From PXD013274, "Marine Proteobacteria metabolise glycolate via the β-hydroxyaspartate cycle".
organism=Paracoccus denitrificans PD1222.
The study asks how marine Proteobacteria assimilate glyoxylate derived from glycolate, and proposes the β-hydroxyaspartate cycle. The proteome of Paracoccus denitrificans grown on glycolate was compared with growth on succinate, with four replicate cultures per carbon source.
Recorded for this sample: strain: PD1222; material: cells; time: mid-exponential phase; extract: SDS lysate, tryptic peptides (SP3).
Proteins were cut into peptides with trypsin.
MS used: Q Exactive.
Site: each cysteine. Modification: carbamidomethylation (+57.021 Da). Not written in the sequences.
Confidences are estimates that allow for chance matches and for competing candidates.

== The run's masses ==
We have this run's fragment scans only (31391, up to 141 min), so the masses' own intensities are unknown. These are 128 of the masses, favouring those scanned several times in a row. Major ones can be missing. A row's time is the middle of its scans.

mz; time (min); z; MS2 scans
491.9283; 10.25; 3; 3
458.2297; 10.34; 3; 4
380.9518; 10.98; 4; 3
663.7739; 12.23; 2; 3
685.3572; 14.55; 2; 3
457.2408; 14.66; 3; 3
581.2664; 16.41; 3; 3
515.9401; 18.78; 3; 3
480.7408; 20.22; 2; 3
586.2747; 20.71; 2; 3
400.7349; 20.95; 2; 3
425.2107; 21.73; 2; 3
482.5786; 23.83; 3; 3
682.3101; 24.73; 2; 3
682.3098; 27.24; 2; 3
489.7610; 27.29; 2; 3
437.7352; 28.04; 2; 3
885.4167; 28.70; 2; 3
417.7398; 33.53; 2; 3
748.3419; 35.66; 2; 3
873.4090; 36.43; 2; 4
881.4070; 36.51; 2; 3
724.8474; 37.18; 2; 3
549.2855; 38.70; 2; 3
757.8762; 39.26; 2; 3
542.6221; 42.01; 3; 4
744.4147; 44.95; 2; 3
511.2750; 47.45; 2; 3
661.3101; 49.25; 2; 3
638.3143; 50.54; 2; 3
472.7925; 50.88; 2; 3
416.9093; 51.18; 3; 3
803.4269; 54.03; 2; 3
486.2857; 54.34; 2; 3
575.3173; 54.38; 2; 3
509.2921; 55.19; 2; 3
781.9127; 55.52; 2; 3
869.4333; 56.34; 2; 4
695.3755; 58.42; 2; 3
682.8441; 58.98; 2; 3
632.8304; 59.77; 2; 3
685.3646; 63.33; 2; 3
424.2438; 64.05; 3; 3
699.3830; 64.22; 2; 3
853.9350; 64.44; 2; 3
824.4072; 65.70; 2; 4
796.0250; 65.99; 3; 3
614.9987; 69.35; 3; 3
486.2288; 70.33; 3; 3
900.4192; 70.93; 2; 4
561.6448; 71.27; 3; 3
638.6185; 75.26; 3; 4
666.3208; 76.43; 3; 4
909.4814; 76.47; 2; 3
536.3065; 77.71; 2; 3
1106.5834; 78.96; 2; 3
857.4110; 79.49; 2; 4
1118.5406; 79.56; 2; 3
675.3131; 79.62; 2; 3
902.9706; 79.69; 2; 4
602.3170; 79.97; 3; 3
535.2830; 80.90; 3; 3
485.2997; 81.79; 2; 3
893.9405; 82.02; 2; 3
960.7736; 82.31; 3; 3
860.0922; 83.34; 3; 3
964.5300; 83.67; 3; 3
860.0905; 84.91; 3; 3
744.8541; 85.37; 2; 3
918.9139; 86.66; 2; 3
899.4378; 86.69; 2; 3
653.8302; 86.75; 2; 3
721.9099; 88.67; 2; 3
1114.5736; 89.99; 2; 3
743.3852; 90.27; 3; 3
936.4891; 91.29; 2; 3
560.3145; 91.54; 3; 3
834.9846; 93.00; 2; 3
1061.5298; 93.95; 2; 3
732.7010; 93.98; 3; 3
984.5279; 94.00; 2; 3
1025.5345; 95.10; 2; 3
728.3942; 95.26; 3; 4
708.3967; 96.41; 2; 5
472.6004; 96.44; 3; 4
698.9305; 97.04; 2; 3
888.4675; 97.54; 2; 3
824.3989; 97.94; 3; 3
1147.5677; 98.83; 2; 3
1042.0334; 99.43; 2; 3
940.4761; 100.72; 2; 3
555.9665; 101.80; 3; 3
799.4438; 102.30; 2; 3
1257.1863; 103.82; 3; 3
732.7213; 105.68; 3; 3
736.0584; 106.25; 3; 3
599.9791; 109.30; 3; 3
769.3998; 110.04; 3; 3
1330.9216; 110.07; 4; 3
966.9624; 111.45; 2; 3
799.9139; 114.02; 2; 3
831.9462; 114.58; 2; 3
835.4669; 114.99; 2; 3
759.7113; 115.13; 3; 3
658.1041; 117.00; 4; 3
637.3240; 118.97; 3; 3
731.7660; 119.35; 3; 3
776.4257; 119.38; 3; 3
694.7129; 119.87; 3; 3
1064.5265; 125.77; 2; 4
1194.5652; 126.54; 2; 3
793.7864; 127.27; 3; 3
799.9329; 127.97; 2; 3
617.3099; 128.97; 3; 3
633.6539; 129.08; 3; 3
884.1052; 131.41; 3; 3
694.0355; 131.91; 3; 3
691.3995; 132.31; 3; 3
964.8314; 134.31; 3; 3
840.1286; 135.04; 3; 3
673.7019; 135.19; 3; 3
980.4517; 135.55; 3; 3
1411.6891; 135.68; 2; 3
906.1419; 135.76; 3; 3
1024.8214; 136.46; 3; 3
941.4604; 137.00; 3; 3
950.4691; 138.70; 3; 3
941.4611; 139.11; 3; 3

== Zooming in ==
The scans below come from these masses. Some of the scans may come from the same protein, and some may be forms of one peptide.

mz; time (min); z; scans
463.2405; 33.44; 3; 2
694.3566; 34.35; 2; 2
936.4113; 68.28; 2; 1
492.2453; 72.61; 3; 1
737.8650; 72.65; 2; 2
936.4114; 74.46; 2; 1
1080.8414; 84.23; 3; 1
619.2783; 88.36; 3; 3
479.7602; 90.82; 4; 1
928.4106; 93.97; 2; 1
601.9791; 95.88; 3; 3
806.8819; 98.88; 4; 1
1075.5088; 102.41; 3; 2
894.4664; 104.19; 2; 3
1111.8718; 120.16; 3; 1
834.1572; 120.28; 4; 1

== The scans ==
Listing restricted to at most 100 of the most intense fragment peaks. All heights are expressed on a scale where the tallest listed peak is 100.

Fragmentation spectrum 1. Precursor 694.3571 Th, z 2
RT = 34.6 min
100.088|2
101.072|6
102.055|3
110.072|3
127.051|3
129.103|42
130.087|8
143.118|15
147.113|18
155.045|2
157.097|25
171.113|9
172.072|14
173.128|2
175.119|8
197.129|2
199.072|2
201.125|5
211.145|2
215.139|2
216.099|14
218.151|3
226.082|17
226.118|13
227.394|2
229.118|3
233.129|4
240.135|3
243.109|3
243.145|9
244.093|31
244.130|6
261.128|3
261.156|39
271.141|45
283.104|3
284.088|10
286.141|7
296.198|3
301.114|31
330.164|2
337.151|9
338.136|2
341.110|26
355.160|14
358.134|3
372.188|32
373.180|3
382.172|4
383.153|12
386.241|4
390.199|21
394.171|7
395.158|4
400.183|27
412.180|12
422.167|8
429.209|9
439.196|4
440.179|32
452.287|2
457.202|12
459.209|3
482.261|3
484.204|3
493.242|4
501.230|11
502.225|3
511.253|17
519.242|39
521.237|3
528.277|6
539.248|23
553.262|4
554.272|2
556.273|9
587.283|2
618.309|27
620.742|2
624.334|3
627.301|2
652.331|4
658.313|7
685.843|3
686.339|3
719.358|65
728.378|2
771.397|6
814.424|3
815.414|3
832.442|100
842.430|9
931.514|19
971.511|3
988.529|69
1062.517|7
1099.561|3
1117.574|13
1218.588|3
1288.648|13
Leading candidate: VGNEGVITVEENK (0.99)
Source protein: Chaperonin GroEL (groEL1, A1B877)
Ions assigned: 102.055: immonium E | 129.103: a2 | 130.087: y1-NH3 | 147.113: y1 | 157.097: b2 | 172.072: GN internal | 173.128: TV-CO internal | 197.129: IT-H2O internal | 201.125: TV internal | 215.139: IT internal | 216.099: NE-CO internal | 226.082: NE-H2O internal | 229.118: VE internal | 243.145: a3 | 244.093: NE internal | 244.130: y2-NH3 | 261.156: y2 | 271.141: b3 | 283.104: GNE-H2O internal | 286.141: EGV internal | 301.114: GNE internal | 330.164: TVE internal | 358.134: GNEG internal | 372.188: y3-H2O | 382.172: b4-H2O | 383.153: b4-NH3 | 390.199: y3 | 400.183: b4 | 429.209: a5 | 439.196: b5-H2O | 440.179: b5-NH3 | 457.202: b5 | 459.209: TVEE internal | 501.230: y4-H2O | 519.242: y4 | 528.277: a6 | 539.248: b6-NH3 | 556.273: b6 | 618.309: y5 | 652.331: b7-NH3 | 685.843: precursor-NH3 2+ | 686.339: precursor-NH3 2+ 13C | 719.358: y6 | 814.424: y7-H2O | 815.414: y7-NH3 | 832.442: y7 | 931.514: y8 | 971.511: y9-NH3 | 988.529: y9 | 1099.561: y10-H2O | 1117.574: y10 | 1288.648: y12

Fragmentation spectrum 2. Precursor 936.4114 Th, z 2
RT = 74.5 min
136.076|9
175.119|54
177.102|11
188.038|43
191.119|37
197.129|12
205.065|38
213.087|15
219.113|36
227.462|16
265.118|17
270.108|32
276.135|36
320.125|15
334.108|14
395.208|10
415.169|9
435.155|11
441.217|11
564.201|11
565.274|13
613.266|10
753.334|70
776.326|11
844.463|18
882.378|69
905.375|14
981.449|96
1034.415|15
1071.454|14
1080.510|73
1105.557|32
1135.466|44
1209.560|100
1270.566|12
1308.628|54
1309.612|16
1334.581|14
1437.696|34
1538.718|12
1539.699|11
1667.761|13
Leading candidate: GM[Oxidation]ETEVEVVEGMQFDR (0.99)
Source protein: Chaperonin GroEL (groEL1, A1B877)
Ions assigned: 175.119: y1 | 205.065: b2 | 270.108: b3-CH4SO | 276.135: QF internal | 334.108: b3 | 435.155: b4 | 564.201: b5 | 565.274: y4 | 753.334: y6 | 882.378: y7 | 981.449: y8 | 1080.510: y9 | 1209.560: y10 | 1308.628: y11 | 1538.718: y13 | 1667.761: y14

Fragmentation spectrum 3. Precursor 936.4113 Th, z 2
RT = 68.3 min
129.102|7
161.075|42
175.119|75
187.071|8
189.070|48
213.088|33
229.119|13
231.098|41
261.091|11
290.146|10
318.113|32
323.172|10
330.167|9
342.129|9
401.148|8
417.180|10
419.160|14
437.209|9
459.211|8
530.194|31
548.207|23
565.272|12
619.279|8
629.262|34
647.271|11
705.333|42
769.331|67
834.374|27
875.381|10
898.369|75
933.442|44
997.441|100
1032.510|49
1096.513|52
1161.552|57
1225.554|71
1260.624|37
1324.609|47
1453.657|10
Leading candidate: GMETEVEVVEGM[Oxidation]QFDR (0.99)
Source protein: Chaperonin GroEL (groEL1, A1B877)
Ions assigned: 161.075: a2 | 175.119: y1 | 187.071: EG internal | 189.070: b2 | 213.088: ET-H2O internal | 229.119: EV internal | 231.098: ET internal | 261.091: ME internal | 290.146: y2 | 318.113: b3 | 330.167: TEV internal | 401.148: b4-H2O | 419.160: b4 | 437.209: y3 | 459.211: ETEV internal | 530.194: b5-H2O | 548.207: b5 | 565.272: y4 | 619.279: a6 | 629.262: b6-H2O | 647.271: b6 | 705.333: y6-CH4SO | 769.331: y6 | 834.374: y7-CH4SO | 875.381: b8 | 898.369: y7 | 933.442: y8-CH4SO | 997.441: y8 | 1032.510: y9-CH4SO | 1096.513: y9 | 1161.552: y10-CH4SO | 1225.554: y10 | 1260.624: y11-CH4SO | 1324.609: y11 | 1453.657: y12

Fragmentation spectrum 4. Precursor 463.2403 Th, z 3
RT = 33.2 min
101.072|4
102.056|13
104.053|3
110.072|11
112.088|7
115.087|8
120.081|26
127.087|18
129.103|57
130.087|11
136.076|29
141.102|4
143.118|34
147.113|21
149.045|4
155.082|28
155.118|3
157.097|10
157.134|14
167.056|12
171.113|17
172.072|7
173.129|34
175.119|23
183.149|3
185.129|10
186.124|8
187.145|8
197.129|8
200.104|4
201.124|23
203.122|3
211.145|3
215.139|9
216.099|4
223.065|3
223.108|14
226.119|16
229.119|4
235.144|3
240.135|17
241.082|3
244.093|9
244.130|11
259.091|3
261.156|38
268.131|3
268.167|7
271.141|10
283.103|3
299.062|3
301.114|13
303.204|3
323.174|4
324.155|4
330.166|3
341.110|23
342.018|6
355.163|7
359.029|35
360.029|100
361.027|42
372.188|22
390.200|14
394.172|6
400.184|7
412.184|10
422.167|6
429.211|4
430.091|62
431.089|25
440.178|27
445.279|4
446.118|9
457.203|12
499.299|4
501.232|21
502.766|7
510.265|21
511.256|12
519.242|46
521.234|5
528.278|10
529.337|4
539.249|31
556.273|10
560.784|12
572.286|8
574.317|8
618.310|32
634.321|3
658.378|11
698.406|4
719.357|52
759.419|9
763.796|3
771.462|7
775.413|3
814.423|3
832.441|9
Same neutral mass as scan 1, at another charge. The peaks in common include scan 1's b6, y1, y2, y3, y4, y5, y6 and y7.
Leading candidate: VGNEGVITVEENK (0.99)
Source protein: Chaperonin GroEL (groEL1, A1B877)
Ions assigned: 102.056: immonium E | 129.103: a2 | 130.087: y1-NH3 | 147.113: y1 | 157.097: b2 | 244.130: y2-NH3 | 261.156: y2 | 271.141: b3 | 283.103: GNE-H2O internal | 301.114: GNE internal | 330.166: TVE internal | 372.188: y3-H2O | 390.200: y3 | 400.184: b4 | 429.211: a5 | 440.178: b5-NH3 | 457.203: b5 | 501.232: y4-H2O | 519.242: y4 | 528.278: a6 | 539.249: b6-NH3 | 556.273: b6 | 618.310: y5 | 719.357: y6 | 814.423: y7-H2O | 832.441: y7
Likely co-fragmented peptide: GPIEAPITK [z=2] - 155.082: b2 | 268.167: b3 | 529.337: y5 | 658.378: y6 | 771.462: y7

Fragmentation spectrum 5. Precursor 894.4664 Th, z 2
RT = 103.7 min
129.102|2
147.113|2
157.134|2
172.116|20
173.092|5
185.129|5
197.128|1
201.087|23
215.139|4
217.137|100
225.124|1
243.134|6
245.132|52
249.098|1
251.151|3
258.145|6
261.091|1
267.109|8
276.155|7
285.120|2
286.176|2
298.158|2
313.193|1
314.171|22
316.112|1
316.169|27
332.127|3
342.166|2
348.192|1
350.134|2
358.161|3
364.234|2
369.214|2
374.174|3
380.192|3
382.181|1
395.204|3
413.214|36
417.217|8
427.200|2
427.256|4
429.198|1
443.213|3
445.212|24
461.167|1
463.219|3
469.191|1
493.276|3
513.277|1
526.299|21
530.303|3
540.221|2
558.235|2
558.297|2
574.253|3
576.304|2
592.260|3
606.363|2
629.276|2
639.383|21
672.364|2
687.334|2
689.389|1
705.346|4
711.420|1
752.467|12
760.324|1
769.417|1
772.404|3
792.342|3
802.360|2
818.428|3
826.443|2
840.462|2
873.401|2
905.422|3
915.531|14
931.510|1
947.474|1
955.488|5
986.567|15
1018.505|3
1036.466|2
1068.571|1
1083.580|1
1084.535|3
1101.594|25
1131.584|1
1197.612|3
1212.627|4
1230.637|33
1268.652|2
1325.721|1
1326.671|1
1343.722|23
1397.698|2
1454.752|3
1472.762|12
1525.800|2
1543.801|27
Leading candidate: MIAELEDAYILLHEK (0.99)
Source protein: Chaperonin GroEL (groEL1, A1B877)
Ions assigned: 129.102: y1-H2O | 147.113: y1 | 157.134: IA-CO internal | 173.092: AE-CO internal | 185.129: IA internal | 201.087: AE internal | 215.139: EL-CO internal | 217.137: a2 | 225.124: EL-H2O internal | 243.134: EL internal | 245.132: b2 | 249.098: HE-H2O internal | 251.151: LH internal | 258.145: y2-H2O | 267.109: HE internal | 276.155: y2 | 298.158: b3-H2O | 314.171: IAE internal | 316.112: EDA internal | 316.169: b3 | 348.192: AYI internal | 350.134: DAY internal | 358.161: LED internal | 364.234: LLH internal | 380.192: LHE internal | 395.204: y3-H2O | 413.214: y3 | 417.217: a4 | 427.200: b4-H2O | 427.256: IAEL internal | 429.198: LEDA internal | 443.213: AELE internal | 445.212: b4 | 463.219: DAYI internal | 493.276: LLHE internal | 526.299: y4 | 530.303: a5 | 558.297: b5 | 639.383: y5 | 672.364: y11 2+ | 687.334: b6 | 752.467: y6 | 772.404: y13 2+ | 802.360: b7 | 873.401: b8 | 915.531: y7 | 986.567: y8 | 1036.466: b9 | 1083.580: y9-H2O | 1101.594: y9 | 1212.627: y10-H2O | 1230.637: y10 | 1325.721: y11-H2O | 1343.722: y11 | 1454.752: y12-H2O | 1472.762: y12 | 1525.800: y13-H2O | 1543.801: y13

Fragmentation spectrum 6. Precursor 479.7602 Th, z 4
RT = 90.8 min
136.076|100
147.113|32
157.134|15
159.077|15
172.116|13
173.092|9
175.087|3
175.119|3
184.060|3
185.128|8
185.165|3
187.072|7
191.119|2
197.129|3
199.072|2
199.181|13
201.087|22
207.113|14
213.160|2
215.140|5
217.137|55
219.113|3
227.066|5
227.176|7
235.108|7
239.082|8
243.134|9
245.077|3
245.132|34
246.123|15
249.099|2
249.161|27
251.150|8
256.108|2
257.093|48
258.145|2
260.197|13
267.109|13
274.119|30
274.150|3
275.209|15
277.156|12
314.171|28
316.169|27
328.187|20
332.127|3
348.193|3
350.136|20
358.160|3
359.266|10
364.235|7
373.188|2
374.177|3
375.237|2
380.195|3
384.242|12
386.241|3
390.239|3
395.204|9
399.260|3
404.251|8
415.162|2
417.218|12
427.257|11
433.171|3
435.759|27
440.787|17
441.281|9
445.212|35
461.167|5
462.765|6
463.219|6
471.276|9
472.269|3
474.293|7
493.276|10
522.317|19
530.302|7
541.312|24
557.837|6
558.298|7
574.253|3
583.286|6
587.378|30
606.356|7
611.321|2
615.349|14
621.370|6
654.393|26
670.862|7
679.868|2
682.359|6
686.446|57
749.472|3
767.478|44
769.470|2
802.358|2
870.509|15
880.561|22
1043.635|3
Against scan 5, the neutral mass is about 128.09 Da heavier. Shared peaks include scan 5's b2, b3, b4, b5, b7 and y1. Moved by the same mass: that scan's y2 to 404.251 (y3 here), y3 to 541.312 (y4 here), y4 to 654.393 (y5 here), y5 to 767.478 (y6 here), y6 to 880.561 (y7 here).
Leading candidate: MIAELEDAYILLHEKK (0.99)
Source protein: Chaperonin GroEL (groEL1, A1B877)
Ions assigned: 136.076: immonium Y | 147.113: y1 | 157.134: IA-CO internal | 159.077: DA-CO internal | 173.092: AE-CO internal | 185.128: IA internal | 187.072: DA internal | 199.181: IL-CO internal | 201.087: AE internal | 207.113: AY-CO internal | 215.140: EL-CO internal | 217.137: a2 | 227.066: ED-H2O internal | 227.176: IL internal | 235.108: AY internal | 243.134: EL internal | 245.077: ED internal | 245.132: b2 | 249.099: HE-H2O internal | 249.161: YI-CO internal | 251.150: LH internal | 258.145: EK internal | 267.109: HE internal | 275.209: y2 | 277.156: YI internal | 314.171: IAE internal | 316.169: b3 | 348.193: AYI internal | 350.136: DAY internal | 358.160: LED internal | 364.235: LLH internal | 375.237: y6-H2O 2+ | 380.195: LHE internal | 384.242: y6 2+ | 386.241: y3-H2O | 390.239: YIL internal | 395.204: HEK internal | 404.251: y3 | 417.218: a4 | 427.257: IAEL internal | 440.787: y7 2+ | 445.212: b4 | 463.219: DAYI internal | 493.276: LLHE internal | 522.317: y8 2+ | 530.302: a5 | 541.312: y4 | 557.837: y9 2+ | 558.298: b5 | 615.349: y10 2+ | 654.393: y5 | 670.862: y11-H2O 2+ | 679.868: y11 2+ | 749.472: y6-H2O | 767.478: y6 | 802.358: b7 | 880.561: y7 | 1043.635: y8

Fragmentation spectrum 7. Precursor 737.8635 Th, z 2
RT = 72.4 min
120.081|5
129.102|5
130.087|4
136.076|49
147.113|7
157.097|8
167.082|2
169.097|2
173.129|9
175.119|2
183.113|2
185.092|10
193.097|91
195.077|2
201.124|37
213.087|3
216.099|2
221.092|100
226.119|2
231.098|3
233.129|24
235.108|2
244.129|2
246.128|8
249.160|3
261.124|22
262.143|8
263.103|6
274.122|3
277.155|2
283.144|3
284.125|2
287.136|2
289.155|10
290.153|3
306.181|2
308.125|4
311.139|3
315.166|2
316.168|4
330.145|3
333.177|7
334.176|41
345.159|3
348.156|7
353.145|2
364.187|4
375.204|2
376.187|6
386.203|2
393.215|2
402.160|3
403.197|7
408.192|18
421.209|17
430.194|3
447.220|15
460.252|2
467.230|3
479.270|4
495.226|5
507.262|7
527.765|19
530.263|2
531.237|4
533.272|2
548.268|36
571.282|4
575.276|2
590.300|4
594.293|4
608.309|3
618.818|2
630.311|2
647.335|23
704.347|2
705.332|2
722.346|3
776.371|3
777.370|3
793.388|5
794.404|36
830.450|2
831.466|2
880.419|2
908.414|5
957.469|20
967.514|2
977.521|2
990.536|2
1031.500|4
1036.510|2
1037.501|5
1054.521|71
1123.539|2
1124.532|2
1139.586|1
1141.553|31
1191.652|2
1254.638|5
Leading candidate: GYLSPYFVTNADK (0.99)
Source protein: Chaperonin GroEL (groEL1, A1B877)
Ions assigned: 120.081: immonium F | 129.102: y1-H2O | 130.087: y1-NH3 | 136.076: immonium Y | 147.113: y1 | 157.097: SP-CO internal | 167.082: SP-H2O internal | 173.129: LS-CO internal | 183.113: LS-H2O internal | 185.092: SP internal | 193.097: a2 | 201.124: LS internal | 216.099: TN internal | 221.092: b2 | 233.129: PY-CO internal | 244.129: y2-H2O | 249.160: YL-CO internal | 261.124: PY internal | 262.143: y2 | 277.155: YL internal | 283.144: YF-CO internal | 287.136: TNA internal | 306.181: a3 | 311.139: YF internal | 315.166: y3-H2O | 316.168: b3-H2O | 330.145: SPY-H2O internal | 333.177: y3 | 334.176: b3 | 348.156: SPY internal | 364.187: YLS internal | 386.203: VTNA internal | 393.215: a4 | 402.160: TNAD internal | 403.197: b4-H2O | 408.192: PYF internal | 421.209: b4 | 430.194: y4-NH3 | 447.220: y4 | 495.226: SPYF internal | 507.262: PYFV internal | 527.765: y9 2+ | 530.263: y5-H2O | 531.237: y5-NH3 | 548.268: y5 | 571.282: y10 2+ | 608.309: PYFVT internal | 618.818: y11-H2O 2+ | 630.311: y6-NH3 | 647.335: y6 | 794.404: y7 | 957.469: y8 | 1036.510: y9-H2O | 1037.501: y9-NH3 | 1054.521: y9 | 1123.539: y10-H2O | 1124.532: b10-H2O | 1141.553: y10 | 1254.638: y11

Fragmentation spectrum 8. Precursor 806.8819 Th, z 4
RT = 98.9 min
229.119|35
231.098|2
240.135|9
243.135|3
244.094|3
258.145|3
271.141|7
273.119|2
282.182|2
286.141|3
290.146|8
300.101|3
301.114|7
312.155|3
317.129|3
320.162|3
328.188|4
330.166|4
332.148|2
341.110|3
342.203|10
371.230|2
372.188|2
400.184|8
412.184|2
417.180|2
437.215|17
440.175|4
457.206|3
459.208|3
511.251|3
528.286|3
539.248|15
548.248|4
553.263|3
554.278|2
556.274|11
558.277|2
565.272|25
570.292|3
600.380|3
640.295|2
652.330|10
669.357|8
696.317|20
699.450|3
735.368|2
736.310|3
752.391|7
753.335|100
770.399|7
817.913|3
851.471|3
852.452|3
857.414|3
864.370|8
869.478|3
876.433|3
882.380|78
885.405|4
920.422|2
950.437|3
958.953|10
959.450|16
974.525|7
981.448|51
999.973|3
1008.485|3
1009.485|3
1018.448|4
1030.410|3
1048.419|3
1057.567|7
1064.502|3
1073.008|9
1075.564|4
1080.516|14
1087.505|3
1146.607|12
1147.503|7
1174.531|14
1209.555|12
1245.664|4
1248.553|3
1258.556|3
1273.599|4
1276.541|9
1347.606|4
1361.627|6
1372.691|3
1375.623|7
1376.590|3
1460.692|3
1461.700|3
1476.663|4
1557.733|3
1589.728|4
Compared with scan 1, this peptide measures about 1836.80 Da heavier. Recurring here: scan 1's b3, b4, b5 and b6.
Leading candidate: VGNEGVITVEENKGMETEVEVVEGMQFDR (0.99)
Source protein: Chaperonin GroEL (groEL1, A1B877)
Ions assigned: 229.119: VE internal | 231.098: ET internal | 244.094: NE internal | 271.141: b3 | 273.119: y2-NH3 | 286.141: EGV internal | 290.146: y2 | 301.114: GNE internal | 312.155: TVE-H2O internal | 317.129: GMQ internal | 328.188: VEV internal | 330.166: TVE internal | 371.230: GVIT internal | 372.188: a4 | 400.184: b4 | 417.180: VEGM internal | 437.215: y3 | 440.175: b5-NH3 | 457.206: b5 | 459.208: TVEE internal | 539.248: b6-NH3 | 548.248: y4-NH3 | 556.274: b6 | 565.272: y4 | 652.330: b7-NH3 | 669.357: b7 | 696.317: y5 | 736.310: y6-NH3 | 752.391: b8-H2O | 753.335: y6 | 770.399: b8 | 851.471: b9-H2O | 852.452: b9-NH3 | 864.370: y7-H2O | 869.478: b9 | 882.380: y7 | 950.437: b18-NH3 2+ | 958.953: b18 2+ | 959.450: b18 2+ 13C | 981.448: y8 | 999.973: b19-NH3 2+ | 1008.485: b19 2+ | 1064.502: b20-NH3 2+ | 1073.008: b20 2+ | 1080.516: y9 | 1209.555: y10

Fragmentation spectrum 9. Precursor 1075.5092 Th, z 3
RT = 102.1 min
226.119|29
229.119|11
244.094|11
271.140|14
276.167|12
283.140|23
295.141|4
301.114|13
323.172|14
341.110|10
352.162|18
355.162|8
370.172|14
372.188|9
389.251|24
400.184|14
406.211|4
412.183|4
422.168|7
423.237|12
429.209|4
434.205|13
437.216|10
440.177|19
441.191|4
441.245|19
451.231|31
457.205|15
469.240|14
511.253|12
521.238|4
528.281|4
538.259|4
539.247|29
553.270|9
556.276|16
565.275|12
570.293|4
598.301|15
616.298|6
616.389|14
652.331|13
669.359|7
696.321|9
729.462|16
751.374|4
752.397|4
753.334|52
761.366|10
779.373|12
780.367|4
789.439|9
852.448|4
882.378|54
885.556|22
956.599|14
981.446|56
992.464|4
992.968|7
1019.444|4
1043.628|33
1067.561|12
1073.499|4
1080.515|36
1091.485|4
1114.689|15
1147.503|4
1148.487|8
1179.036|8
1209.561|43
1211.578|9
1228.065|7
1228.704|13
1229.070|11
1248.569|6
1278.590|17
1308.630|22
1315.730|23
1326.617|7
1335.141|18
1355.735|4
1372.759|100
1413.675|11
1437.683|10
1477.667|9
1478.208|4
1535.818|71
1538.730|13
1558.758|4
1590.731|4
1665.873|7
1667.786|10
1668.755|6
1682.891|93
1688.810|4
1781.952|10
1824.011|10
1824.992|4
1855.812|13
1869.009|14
Same neutral mass as scan 8, in a different charge state, but 3 min later. Shared peaks include that scan's y3, y4, y5, y6, y7, y8, y9 and y10.
Leading candidate: VGNEGVITVEENKGMETEVEVVEGMQFDR (0.99)
Source protein: Chaperonin GroEL (groEL1, A1B877)
Ions assigned: 271.140: b3 | 283.140: y4 2+ | 301.114: GNE internal | 372.188: a4 | 400.184: b4 | 429.209: a5 | 437.216: y3 | 440.177: b5-NH3 | 457.205: b5 | 528.281: a6 | 538.259: b6-H2O | 539.247: b6-NH3 | 556.276: b6 | 565.275: y4 | 652.331: b7-NH3 | 669.359: b7 | 696.321: y5 | 752.397: b8-H2O | 753.334: y6 | 779.373: b15 2+ | 852.448: b9-NH3 | 882.378: y7 | 981.446: y8 | 992.464: y17 2+ | 992.968: y17 2+ 13C | 1080.515: y9 | 1209.561: y10 | 1228.065: y21 2+ | 1278.590: y22 2+ | 1308.630: y11 | 1326.617: y23-NH3 2+ | 1335.141: y23 2+ | 1437.683: y12 | 1538.730: y13 | 1667.786: y14 | 1855.812: y16

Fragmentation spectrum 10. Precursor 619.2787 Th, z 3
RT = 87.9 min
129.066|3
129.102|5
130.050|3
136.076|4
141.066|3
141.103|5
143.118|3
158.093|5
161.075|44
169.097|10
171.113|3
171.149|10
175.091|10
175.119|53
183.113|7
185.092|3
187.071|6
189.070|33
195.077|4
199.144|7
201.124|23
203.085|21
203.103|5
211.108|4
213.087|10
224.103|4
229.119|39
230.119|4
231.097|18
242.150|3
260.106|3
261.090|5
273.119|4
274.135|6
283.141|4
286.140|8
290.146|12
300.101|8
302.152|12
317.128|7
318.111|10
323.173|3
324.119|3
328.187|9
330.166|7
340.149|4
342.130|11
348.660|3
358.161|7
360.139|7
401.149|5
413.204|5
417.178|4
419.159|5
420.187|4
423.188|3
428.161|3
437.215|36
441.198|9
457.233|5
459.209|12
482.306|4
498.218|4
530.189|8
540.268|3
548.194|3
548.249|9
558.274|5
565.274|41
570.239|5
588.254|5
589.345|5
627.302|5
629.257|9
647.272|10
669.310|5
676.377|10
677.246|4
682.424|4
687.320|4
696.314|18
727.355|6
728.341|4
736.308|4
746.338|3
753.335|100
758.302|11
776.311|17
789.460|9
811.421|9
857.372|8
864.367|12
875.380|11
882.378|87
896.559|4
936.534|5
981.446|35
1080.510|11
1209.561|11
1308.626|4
Relative to scan 3, this peptide measures about 15.99 Da lighter. The peaks in common include scan 3's b3, b4, b6, b8, y1, y2, y3 and y4. Shifted by that mass: scan 3's y6 to 753.335, y7 to 882.378, y8 to 981.446, y9 to 1080.510, y10 to 1209.561.
Leading candidate: GMETEVEVVEGMQFDR (0.99)
Source protein: Chaperonin GroEL (groEL1, A1B877)
Ions assigned: 158.093: y1-NH3 | 161.075: a2 | 171.149: VV-CO internal | 175.119: y1 | 187.071: EG internal | 189.070: b2 | 199.144: VV internal | 201.124: EV-CO internal | 203.103: ET-CO internal | 211.108: EV-H2O internal | 213.087: ET-H2O internal | 229.119: EV internal | 231.097: ET internal | 260.106: MQ internal | 261.090: ME internal | 273.119: y2-NH3 | 274.135: y4-H2O 2+ | 283.141: y4 2+ | 286.140: VEG internal | 290.146: y2 | 300.101: b3-H2O | 317.128: GMQ internal | 318.111: b3 | 328.187: VEV internal | 330.166: TEV internal | 340.149: y5-NH3 2+ | 342.130: ETE-H2O internal | 348.660: y5 2+ | 358.161: EVE internal | 360.139: ETE internal | 401.149: b4-H2O | 417.178: VEGM internal | 419.159: b4 | 420.187: y3-NH3 | 437.215: y3 | 457.233: EVEV internal | 459.209: ETEV internal | 530.189: b5-H2O | 548.249: y4-NH3 | 565.274: y4 | 629.257: b6-H2O | 647.272: b6 | 696.314: y5 | 736.308: y6-NH3 | 753.335: y6 | 758.302: b7-H2O | 776.311: b7 | 857.372: b8-H2O | 864.367: y7-H2O | 875.380: b8 | 882.378: y7 | 981.446: y8 | 1080.510: y9 | 1209.561: y10 | 1308.626: y11

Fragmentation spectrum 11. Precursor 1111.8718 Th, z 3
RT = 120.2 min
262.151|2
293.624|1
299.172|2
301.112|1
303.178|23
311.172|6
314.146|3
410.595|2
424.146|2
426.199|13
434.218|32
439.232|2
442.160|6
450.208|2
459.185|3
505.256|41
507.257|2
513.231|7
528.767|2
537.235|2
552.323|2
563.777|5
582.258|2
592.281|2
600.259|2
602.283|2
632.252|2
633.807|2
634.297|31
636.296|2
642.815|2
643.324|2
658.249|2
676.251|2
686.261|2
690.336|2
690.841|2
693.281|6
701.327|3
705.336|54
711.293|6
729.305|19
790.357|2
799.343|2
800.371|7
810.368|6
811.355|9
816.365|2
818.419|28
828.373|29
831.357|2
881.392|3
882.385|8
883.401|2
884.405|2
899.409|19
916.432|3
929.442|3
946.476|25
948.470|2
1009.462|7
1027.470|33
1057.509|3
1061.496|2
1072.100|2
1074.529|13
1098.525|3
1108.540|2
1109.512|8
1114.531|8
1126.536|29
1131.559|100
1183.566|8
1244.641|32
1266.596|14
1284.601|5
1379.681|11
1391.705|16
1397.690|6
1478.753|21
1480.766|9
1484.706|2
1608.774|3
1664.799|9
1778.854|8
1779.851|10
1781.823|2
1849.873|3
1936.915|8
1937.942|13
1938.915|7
Leading candidate: PVNDSSEVAQVGTISANGESFIGQQIAEAMQR (0.99)
Source protein: Chaperonin GroEL (groEL1, A1B877)
Ions assigned: 299.172: VAQ internal | 301.112: NGE internal | 303.178: y2 | 311.172: b3 | 314.146: GQQ internal | 426.199: b4 | 434.218: y3 | 505.256: y4 | 513.231: b5 | 528.767: y9-H2O 2+ | 582.258: b6-H2O | 600.259: b6 | 634.297: y5 | 705.336: y6 | 711.293: b7-H2O | 729.305: b7 | 810.368: b8-H2O | 811.355: b8-NH3 | 818.419: y7 | 828.373: b8 | 881.392: b9-H2O | 882.385: b9-NH3 | 899.409: b9 | 916.432: y17-H2O 2+ | 929.442: y8-NH3 | 946.476: y8 | 1009.462: b10-H2O | 1027.470: b10 | 1057.509: y9-NH3 | 1074.529: y9 | 1109.512: b11-NH3 | 1114.531: y10-NH3 | 1126.536: b11 | 1131.559: y10 | 1183.566: b12 | 1244.641: y11 | 1266.596: b13-H2O | 1284.601: b13 | 1379.681: b14-H2O | 1391.705: y12 | 1397.690: b14 | 1478.753: y13 | 1664.799: y15 | 1778.854: y16 | 1779.851: y16 13C | 1849.873: y17 | 1936.915: y18

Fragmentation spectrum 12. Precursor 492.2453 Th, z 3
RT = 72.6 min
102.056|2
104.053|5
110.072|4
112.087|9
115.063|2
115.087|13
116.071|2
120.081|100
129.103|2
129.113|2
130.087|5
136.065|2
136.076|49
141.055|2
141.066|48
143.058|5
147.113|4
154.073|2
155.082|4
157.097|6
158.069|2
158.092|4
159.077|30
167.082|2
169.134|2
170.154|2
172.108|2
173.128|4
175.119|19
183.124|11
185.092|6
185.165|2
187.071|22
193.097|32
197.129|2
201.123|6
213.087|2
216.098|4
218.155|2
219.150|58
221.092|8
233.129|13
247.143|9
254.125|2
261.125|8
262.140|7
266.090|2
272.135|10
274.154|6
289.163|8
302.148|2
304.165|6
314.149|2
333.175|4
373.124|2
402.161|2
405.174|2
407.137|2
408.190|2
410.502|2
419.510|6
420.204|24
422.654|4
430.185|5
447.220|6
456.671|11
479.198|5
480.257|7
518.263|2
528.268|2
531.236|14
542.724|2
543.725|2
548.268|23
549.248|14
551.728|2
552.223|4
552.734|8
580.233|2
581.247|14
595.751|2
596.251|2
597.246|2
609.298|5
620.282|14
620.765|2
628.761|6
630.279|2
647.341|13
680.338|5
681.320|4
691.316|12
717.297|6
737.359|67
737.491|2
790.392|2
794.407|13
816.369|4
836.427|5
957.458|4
Same neutral mass as scan 7, at another charge and at about the same time. Shared peaks include that scan's y1, y2, y3, y4, y5, y6, y7 and y8.
Leading candidate: GYLSPYFVTNADK (0.99)
Source protein: Chaperonin GroEL (groEL1, A1B877)
Ions assigned: 120.081: immonium F | 129.103: y1-H2O | 130.087: y1-NH3 | 136.076: immonium Y | 147.113: y1 | 193.097: a2 | 221.092: b2 | 262.140: y2 | 333.175: y3 | 402.161: TNAD internal | 408.190: PYF internal | 447.220: y4 | 518.263: b5 | 531.236: y5-NH3 | 548.268: y5 | 647.341: y6 | 681.320: b6 | 794.407: y7 | 957.458: y8

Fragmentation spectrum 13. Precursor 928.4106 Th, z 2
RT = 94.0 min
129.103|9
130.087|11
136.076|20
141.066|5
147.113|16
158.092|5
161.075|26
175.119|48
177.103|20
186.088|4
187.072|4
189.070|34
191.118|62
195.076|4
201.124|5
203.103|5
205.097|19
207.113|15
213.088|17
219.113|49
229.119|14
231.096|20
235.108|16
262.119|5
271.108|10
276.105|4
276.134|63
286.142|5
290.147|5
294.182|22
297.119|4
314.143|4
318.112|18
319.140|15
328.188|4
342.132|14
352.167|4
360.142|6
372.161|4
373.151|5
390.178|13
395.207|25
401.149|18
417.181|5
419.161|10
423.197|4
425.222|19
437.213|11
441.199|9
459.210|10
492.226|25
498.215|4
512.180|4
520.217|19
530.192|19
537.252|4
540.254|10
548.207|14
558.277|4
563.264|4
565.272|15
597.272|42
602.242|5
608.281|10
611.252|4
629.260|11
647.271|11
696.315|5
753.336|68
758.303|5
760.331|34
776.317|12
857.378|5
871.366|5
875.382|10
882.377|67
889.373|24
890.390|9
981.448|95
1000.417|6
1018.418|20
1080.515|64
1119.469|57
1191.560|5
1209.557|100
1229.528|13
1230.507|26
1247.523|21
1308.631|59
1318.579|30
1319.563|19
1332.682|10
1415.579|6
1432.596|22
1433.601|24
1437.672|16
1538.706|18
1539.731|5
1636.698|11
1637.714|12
Same neutral mass as scan 10, at another charge, but 6 min later. Recurring here: scan 10's y4, y5, y6, y7, y8, y9, y10 and y11.
Leading candidate: GMETEVEVVEGMQFDR (0.99)
Source protein: Chaperonin GroEL (groEL1, A1B877)
Ions assigned: 158.092: y1-NH3 | 161.075: a2 | 175.119: y1 | 187.072: EG internal | 189.070: b2 | 201.124: EV-CO internal | 203.103: ET-CO internal | 213.088: ET-H2O internal | 229.119: EV internal | 231.096: ET internal | 276.134: QF internal | 286.142: VEG internal | 290.147: y2 | 318.112: b3 | 328.188: VEV internal | 342.132: ETE-H2O internal | 360.142: ETE internal | 401.149: b4-H2O | 417.181: VEGM internal | 419.161: b4 | 437.213: y3 | 459.210: ETEV internal | 530.192: b5-H2O | 548.207: b5 | 565.272: y4 | 629.260: b6-H2O | 647.271: b6 | 696.315: y5 | 753.336: y6 | 758.303: b7-H2O | 776.317: b7 | 857.378: b8-H2O | 875.382: b8 | 882.377: y7 | 981.448: y8 | 1080.515: y9 | 1209.557: y10 | 1308.631: y11 | 1437.672: y12 | 1538.706: y13

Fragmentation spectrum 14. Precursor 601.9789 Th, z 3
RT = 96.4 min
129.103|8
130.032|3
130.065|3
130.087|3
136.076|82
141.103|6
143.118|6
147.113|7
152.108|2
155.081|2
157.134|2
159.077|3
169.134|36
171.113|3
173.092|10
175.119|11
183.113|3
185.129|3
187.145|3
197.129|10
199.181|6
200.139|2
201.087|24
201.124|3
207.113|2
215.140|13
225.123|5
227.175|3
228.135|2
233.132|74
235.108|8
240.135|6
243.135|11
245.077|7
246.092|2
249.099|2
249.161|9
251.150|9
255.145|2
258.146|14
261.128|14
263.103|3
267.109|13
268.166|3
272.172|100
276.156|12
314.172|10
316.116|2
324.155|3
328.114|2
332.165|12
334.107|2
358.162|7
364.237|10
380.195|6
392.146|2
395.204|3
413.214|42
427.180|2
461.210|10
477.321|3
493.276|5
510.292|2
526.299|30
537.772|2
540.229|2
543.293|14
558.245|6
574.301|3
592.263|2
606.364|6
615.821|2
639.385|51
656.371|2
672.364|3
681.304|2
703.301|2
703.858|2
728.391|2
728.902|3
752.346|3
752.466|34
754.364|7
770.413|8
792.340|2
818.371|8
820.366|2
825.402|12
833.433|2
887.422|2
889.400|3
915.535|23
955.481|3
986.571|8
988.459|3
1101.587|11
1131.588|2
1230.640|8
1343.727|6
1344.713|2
Relative to scan 5, the neutral mass is about 16.00 Da heavier. Shared peaks include scan 5's y5, y6, y7, y8, y9, y10, y11 and y11 2+. Shifted by that mass: that scan's b2 to 261.128, b3 to 332.165, b4 to 461.210, b5 to 574.301, b7 to 818.371.
Leading candidate: M[Oxidation]IAELEDAYILLHEK (0.99)
Source protein: Chaperonin GroEL (groEL1, A1B877)
Ions assigned: 129.103: y1-H2O | 130.087: y1-NH3 | 136.076: immonium Y | 147.113: y1 | 157.134: IA-CO internal | 173.092: AE-CO internal | 185.129: IA internal | 197.129: b2-CH4SO | 199.181: IL-CO internal | 201.087: AE internal | 207.113: y3 2+ | 215.140: EL-CO internal | 225.123: EL-H2O internal | 227.175: IL internal | 233.132: a2 | 235.108: AY internal | 243.135: EL internal | 245.077: ED internal | 249.099: HE-H2O internal | 251.150: LH internal | 255.145: y4-NH3 2+ | 258.146: y2-H2O | 261.128: b2 | 267.109: HE internal | 268.166: b3-CH4SO | 276.156: y2 | 314.172: IAE internal | 316.116: EDA internal | 332.165: b3 | 358.162: LED internal | 364.237: LLH internal | 380.195: LHE internal | 395.204: y3-H2O | 413.214: y3 | 461.210: b4 | 477.321: ILLH internal | 493.276: LLHE internal | 510.292: b5-CH4SO | 526.299: y4 | 574.301: b5 | 615.821: y10 2+ | 639.385: y5 | 672.364: y11 2+ | 752.466: y6 | 754.364: b7-CH4SO | 818.371: b7 | 825.402: b8-CH4SO | 889.400: b8 | 915.535: y7 | 986.571: y8 | 988.459: b9-CH4SO | 1101.587: y9 | 1230.640: y10 | 1343.727: y11

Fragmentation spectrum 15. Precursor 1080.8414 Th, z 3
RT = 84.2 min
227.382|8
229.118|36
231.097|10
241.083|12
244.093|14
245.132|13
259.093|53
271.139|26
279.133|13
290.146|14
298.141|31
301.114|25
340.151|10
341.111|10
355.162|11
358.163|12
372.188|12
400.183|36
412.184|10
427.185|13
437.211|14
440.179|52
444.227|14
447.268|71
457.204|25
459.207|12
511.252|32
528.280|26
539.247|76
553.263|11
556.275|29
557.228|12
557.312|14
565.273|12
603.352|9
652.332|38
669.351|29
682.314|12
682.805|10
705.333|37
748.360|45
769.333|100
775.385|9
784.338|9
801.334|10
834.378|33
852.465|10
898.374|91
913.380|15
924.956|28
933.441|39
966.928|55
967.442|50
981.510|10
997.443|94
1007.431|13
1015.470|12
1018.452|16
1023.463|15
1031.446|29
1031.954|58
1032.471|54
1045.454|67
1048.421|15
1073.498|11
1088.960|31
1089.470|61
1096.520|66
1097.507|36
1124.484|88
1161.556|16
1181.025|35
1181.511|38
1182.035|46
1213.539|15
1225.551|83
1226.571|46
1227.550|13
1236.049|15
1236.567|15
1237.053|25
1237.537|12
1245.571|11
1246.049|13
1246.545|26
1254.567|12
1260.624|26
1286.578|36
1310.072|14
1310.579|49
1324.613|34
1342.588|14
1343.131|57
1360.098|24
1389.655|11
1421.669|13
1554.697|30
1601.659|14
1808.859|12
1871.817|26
Relative to scan 9, this peptide measures about 16.00 Da heavier. Shared peaks include that scan's b3, b4, b5, b6, b7, y3 and y4. Shifted by that mass: scan 9's y6 to 769.333, y7 to 898.374, y8 to 997.443, y9 to 1096.520, y10 to 1225.551.
Leading candidate: VGNEGVITVEENKGMETEVEVVEGM[Oxidation]QFDR (0.99)
Source protein: Chaperonin GroEL (groEL1, A1B877)
Ions assigned: 271.139: b3 | 290.146: y2 | 301.114: GNE internal | 340.151: VEE-H2O internal | 358.163: VEE internal | 372.188: a4 | 400.183: b4 | 437.211: y3 | 440.179: b5-NH3 | 457.204: b5 | 459.207: TVEE internal | 528.280: a6 | 539.247: b6-NH3 | 556.275: b6 | 565.273: y4 | 652.332: b7-NH3 | 669.351: b7 | 705.333: y6-CH4SO | 769.333: y6 | 834.378: y7-CH4SO | 898.374: y7 | 933.441: y8-CH4SO | 997.443: y8 | 1096.520: y9 | 1161.556: y10-CH4SO | 1225.551: y10 | 1227.550: y21-NH3 2+ | 1236.049: y21 2+ | 1260.624: y11-CH4SO | 1286.578: y22 2+ | 1324.613: y11 | 1343.131: y23 2+ | 1389.655: y12-CH4SO | 1554.697: y13 | 1871.817: y16

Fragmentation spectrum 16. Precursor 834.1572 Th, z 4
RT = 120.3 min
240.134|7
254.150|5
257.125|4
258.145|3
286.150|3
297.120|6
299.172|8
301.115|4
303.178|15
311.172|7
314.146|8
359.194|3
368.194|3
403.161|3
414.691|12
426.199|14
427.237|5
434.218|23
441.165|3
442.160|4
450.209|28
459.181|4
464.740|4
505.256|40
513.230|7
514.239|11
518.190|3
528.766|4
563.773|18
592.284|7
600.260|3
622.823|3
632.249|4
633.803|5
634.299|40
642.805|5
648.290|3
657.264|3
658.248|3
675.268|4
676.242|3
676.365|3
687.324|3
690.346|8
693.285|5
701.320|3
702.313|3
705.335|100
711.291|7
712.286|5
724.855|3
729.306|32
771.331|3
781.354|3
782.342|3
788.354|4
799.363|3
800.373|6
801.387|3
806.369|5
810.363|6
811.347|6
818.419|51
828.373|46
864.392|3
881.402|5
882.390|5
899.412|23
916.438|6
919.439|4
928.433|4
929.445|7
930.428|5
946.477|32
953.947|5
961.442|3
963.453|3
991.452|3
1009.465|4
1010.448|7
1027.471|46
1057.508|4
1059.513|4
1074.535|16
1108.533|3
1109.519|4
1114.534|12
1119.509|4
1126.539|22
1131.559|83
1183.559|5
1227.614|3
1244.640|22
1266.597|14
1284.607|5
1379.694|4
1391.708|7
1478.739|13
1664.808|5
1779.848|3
The same neutral mass as scan 11, at another charge and at about the same time. The peaks in common include that scan's y7, y8, y9, y10, y11, y12, y13 and y15.
Leading candidate: PVNDSSEVAQVGTISANGESFIGQQIAEAMQR (0.99)
Source protein: Chaperonin GroEL (groEL1, A1B877)
Ions assigned: 240.134: VGT-H2O internal | 257.125: QQ internal | 258.145: VGT internal | 286.150: y2-NH3 | 299.172: VAQ internal | 301.115: NGE internal | 303.178: y2 | 311.172: b3 | 314.146: GQQ internal | 359.194: GTIS internal | 426.199: b4 | 434.218: y3 | 464.740: y8-H2O 2+ | 505.256: y4 | 513.230: b5 | 528.766: y9-H2O 2+ | 600.260: b6 | 622.823: y11 2+ | 634.299: y5 | 687.324: y6-H2O | 705.335: y6 | 711.291: b7-H2O | 712.286: b7-NH3 | 729.306: b7 | 800.373: a8 | 801.387: y7-NH3 | 810.363: b8-H2O | 811.347: b8-NH3 | 818.419: y7 | 828.373: b8 | 881.402: b9-H2O | 882.390: b9-NH3 | 899.412: b9 | 916.438: y17-H2O 2+ | 929.445: y8-NH3 | 946.477: y8 | 1009.465: b10-H2O | 1010.448: b10-NH3 | 1027.471: b10 | 1057.508: y9-NH3 | 1074.535: y9 | 1108.533: b11-H2O | 1109.519: b11-NH3 | 1114.534: y10-NH3 | 1126.539: b11 | 1131.559: y10 | 1183.559: b12 | 1227.614: y11-NH3 | 1244.640: y11 | 1266.597: b13-H2O | 1284.607: b13 | 1391.708: y12 | 1478.739: y13 | 1664.808: y15

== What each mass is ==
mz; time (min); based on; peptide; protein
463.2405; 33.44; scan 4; VGNEGVITVEENK; groEL1
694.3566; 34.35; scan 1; VGNEGVITVEENK; groEL1
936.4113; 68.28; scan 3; GMETEVEVVEGM[Oxidation]QFDR; groEL1
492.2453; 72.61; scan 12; GYLSPYFVTNADK; groEL1
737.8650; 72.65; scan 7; GYLSPYFVTNADK; groEL1
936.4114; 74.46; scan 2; GM[Oxidation]ETEVEVVEGMQFDR; groEL1
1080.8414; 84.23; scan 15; VGNEGVITVEENKGMETEVEVVEGM[Oxidation]QFDR; groEL1
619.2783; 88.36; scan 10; GMETEVEVVEGMQFDR; groEL1
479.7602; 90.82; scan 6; MIAELEDAYILLHEKK; groEL1
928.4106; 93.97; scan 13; GMETEVEVVEGMQFDR; groEL1
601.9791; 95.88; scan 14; M[Oxidation]IAELEDAYILLHEK; groEL1
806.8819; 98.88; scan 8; VGNEGVITVEENKGMETEVEVVEGMQFDR; groEL1
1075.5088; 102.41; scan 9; VGNEGVITVEENKGMETEVEVVEGMQFDR; groEL1
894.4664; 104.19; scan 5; MIAELEDAYILLHEK; groEL1
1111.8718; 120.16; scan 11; PVNDSSEVAQVGTISANGESFIGQQIAEAMQR; groEL1
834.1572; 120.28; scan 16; PVNDSSEVAQVGTISANGESFIGQQIAEAMQR; groEL1

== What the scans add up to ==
- Scans 1, 2, 3, 4, 5, 6, 7, 8, 9, 10, 11, 12, 13, 14, 15 and 16: 7 peptides of Chaperonin GroEL (groEL1, A1B877). These scans cover residues 137-226 of its 545 residues.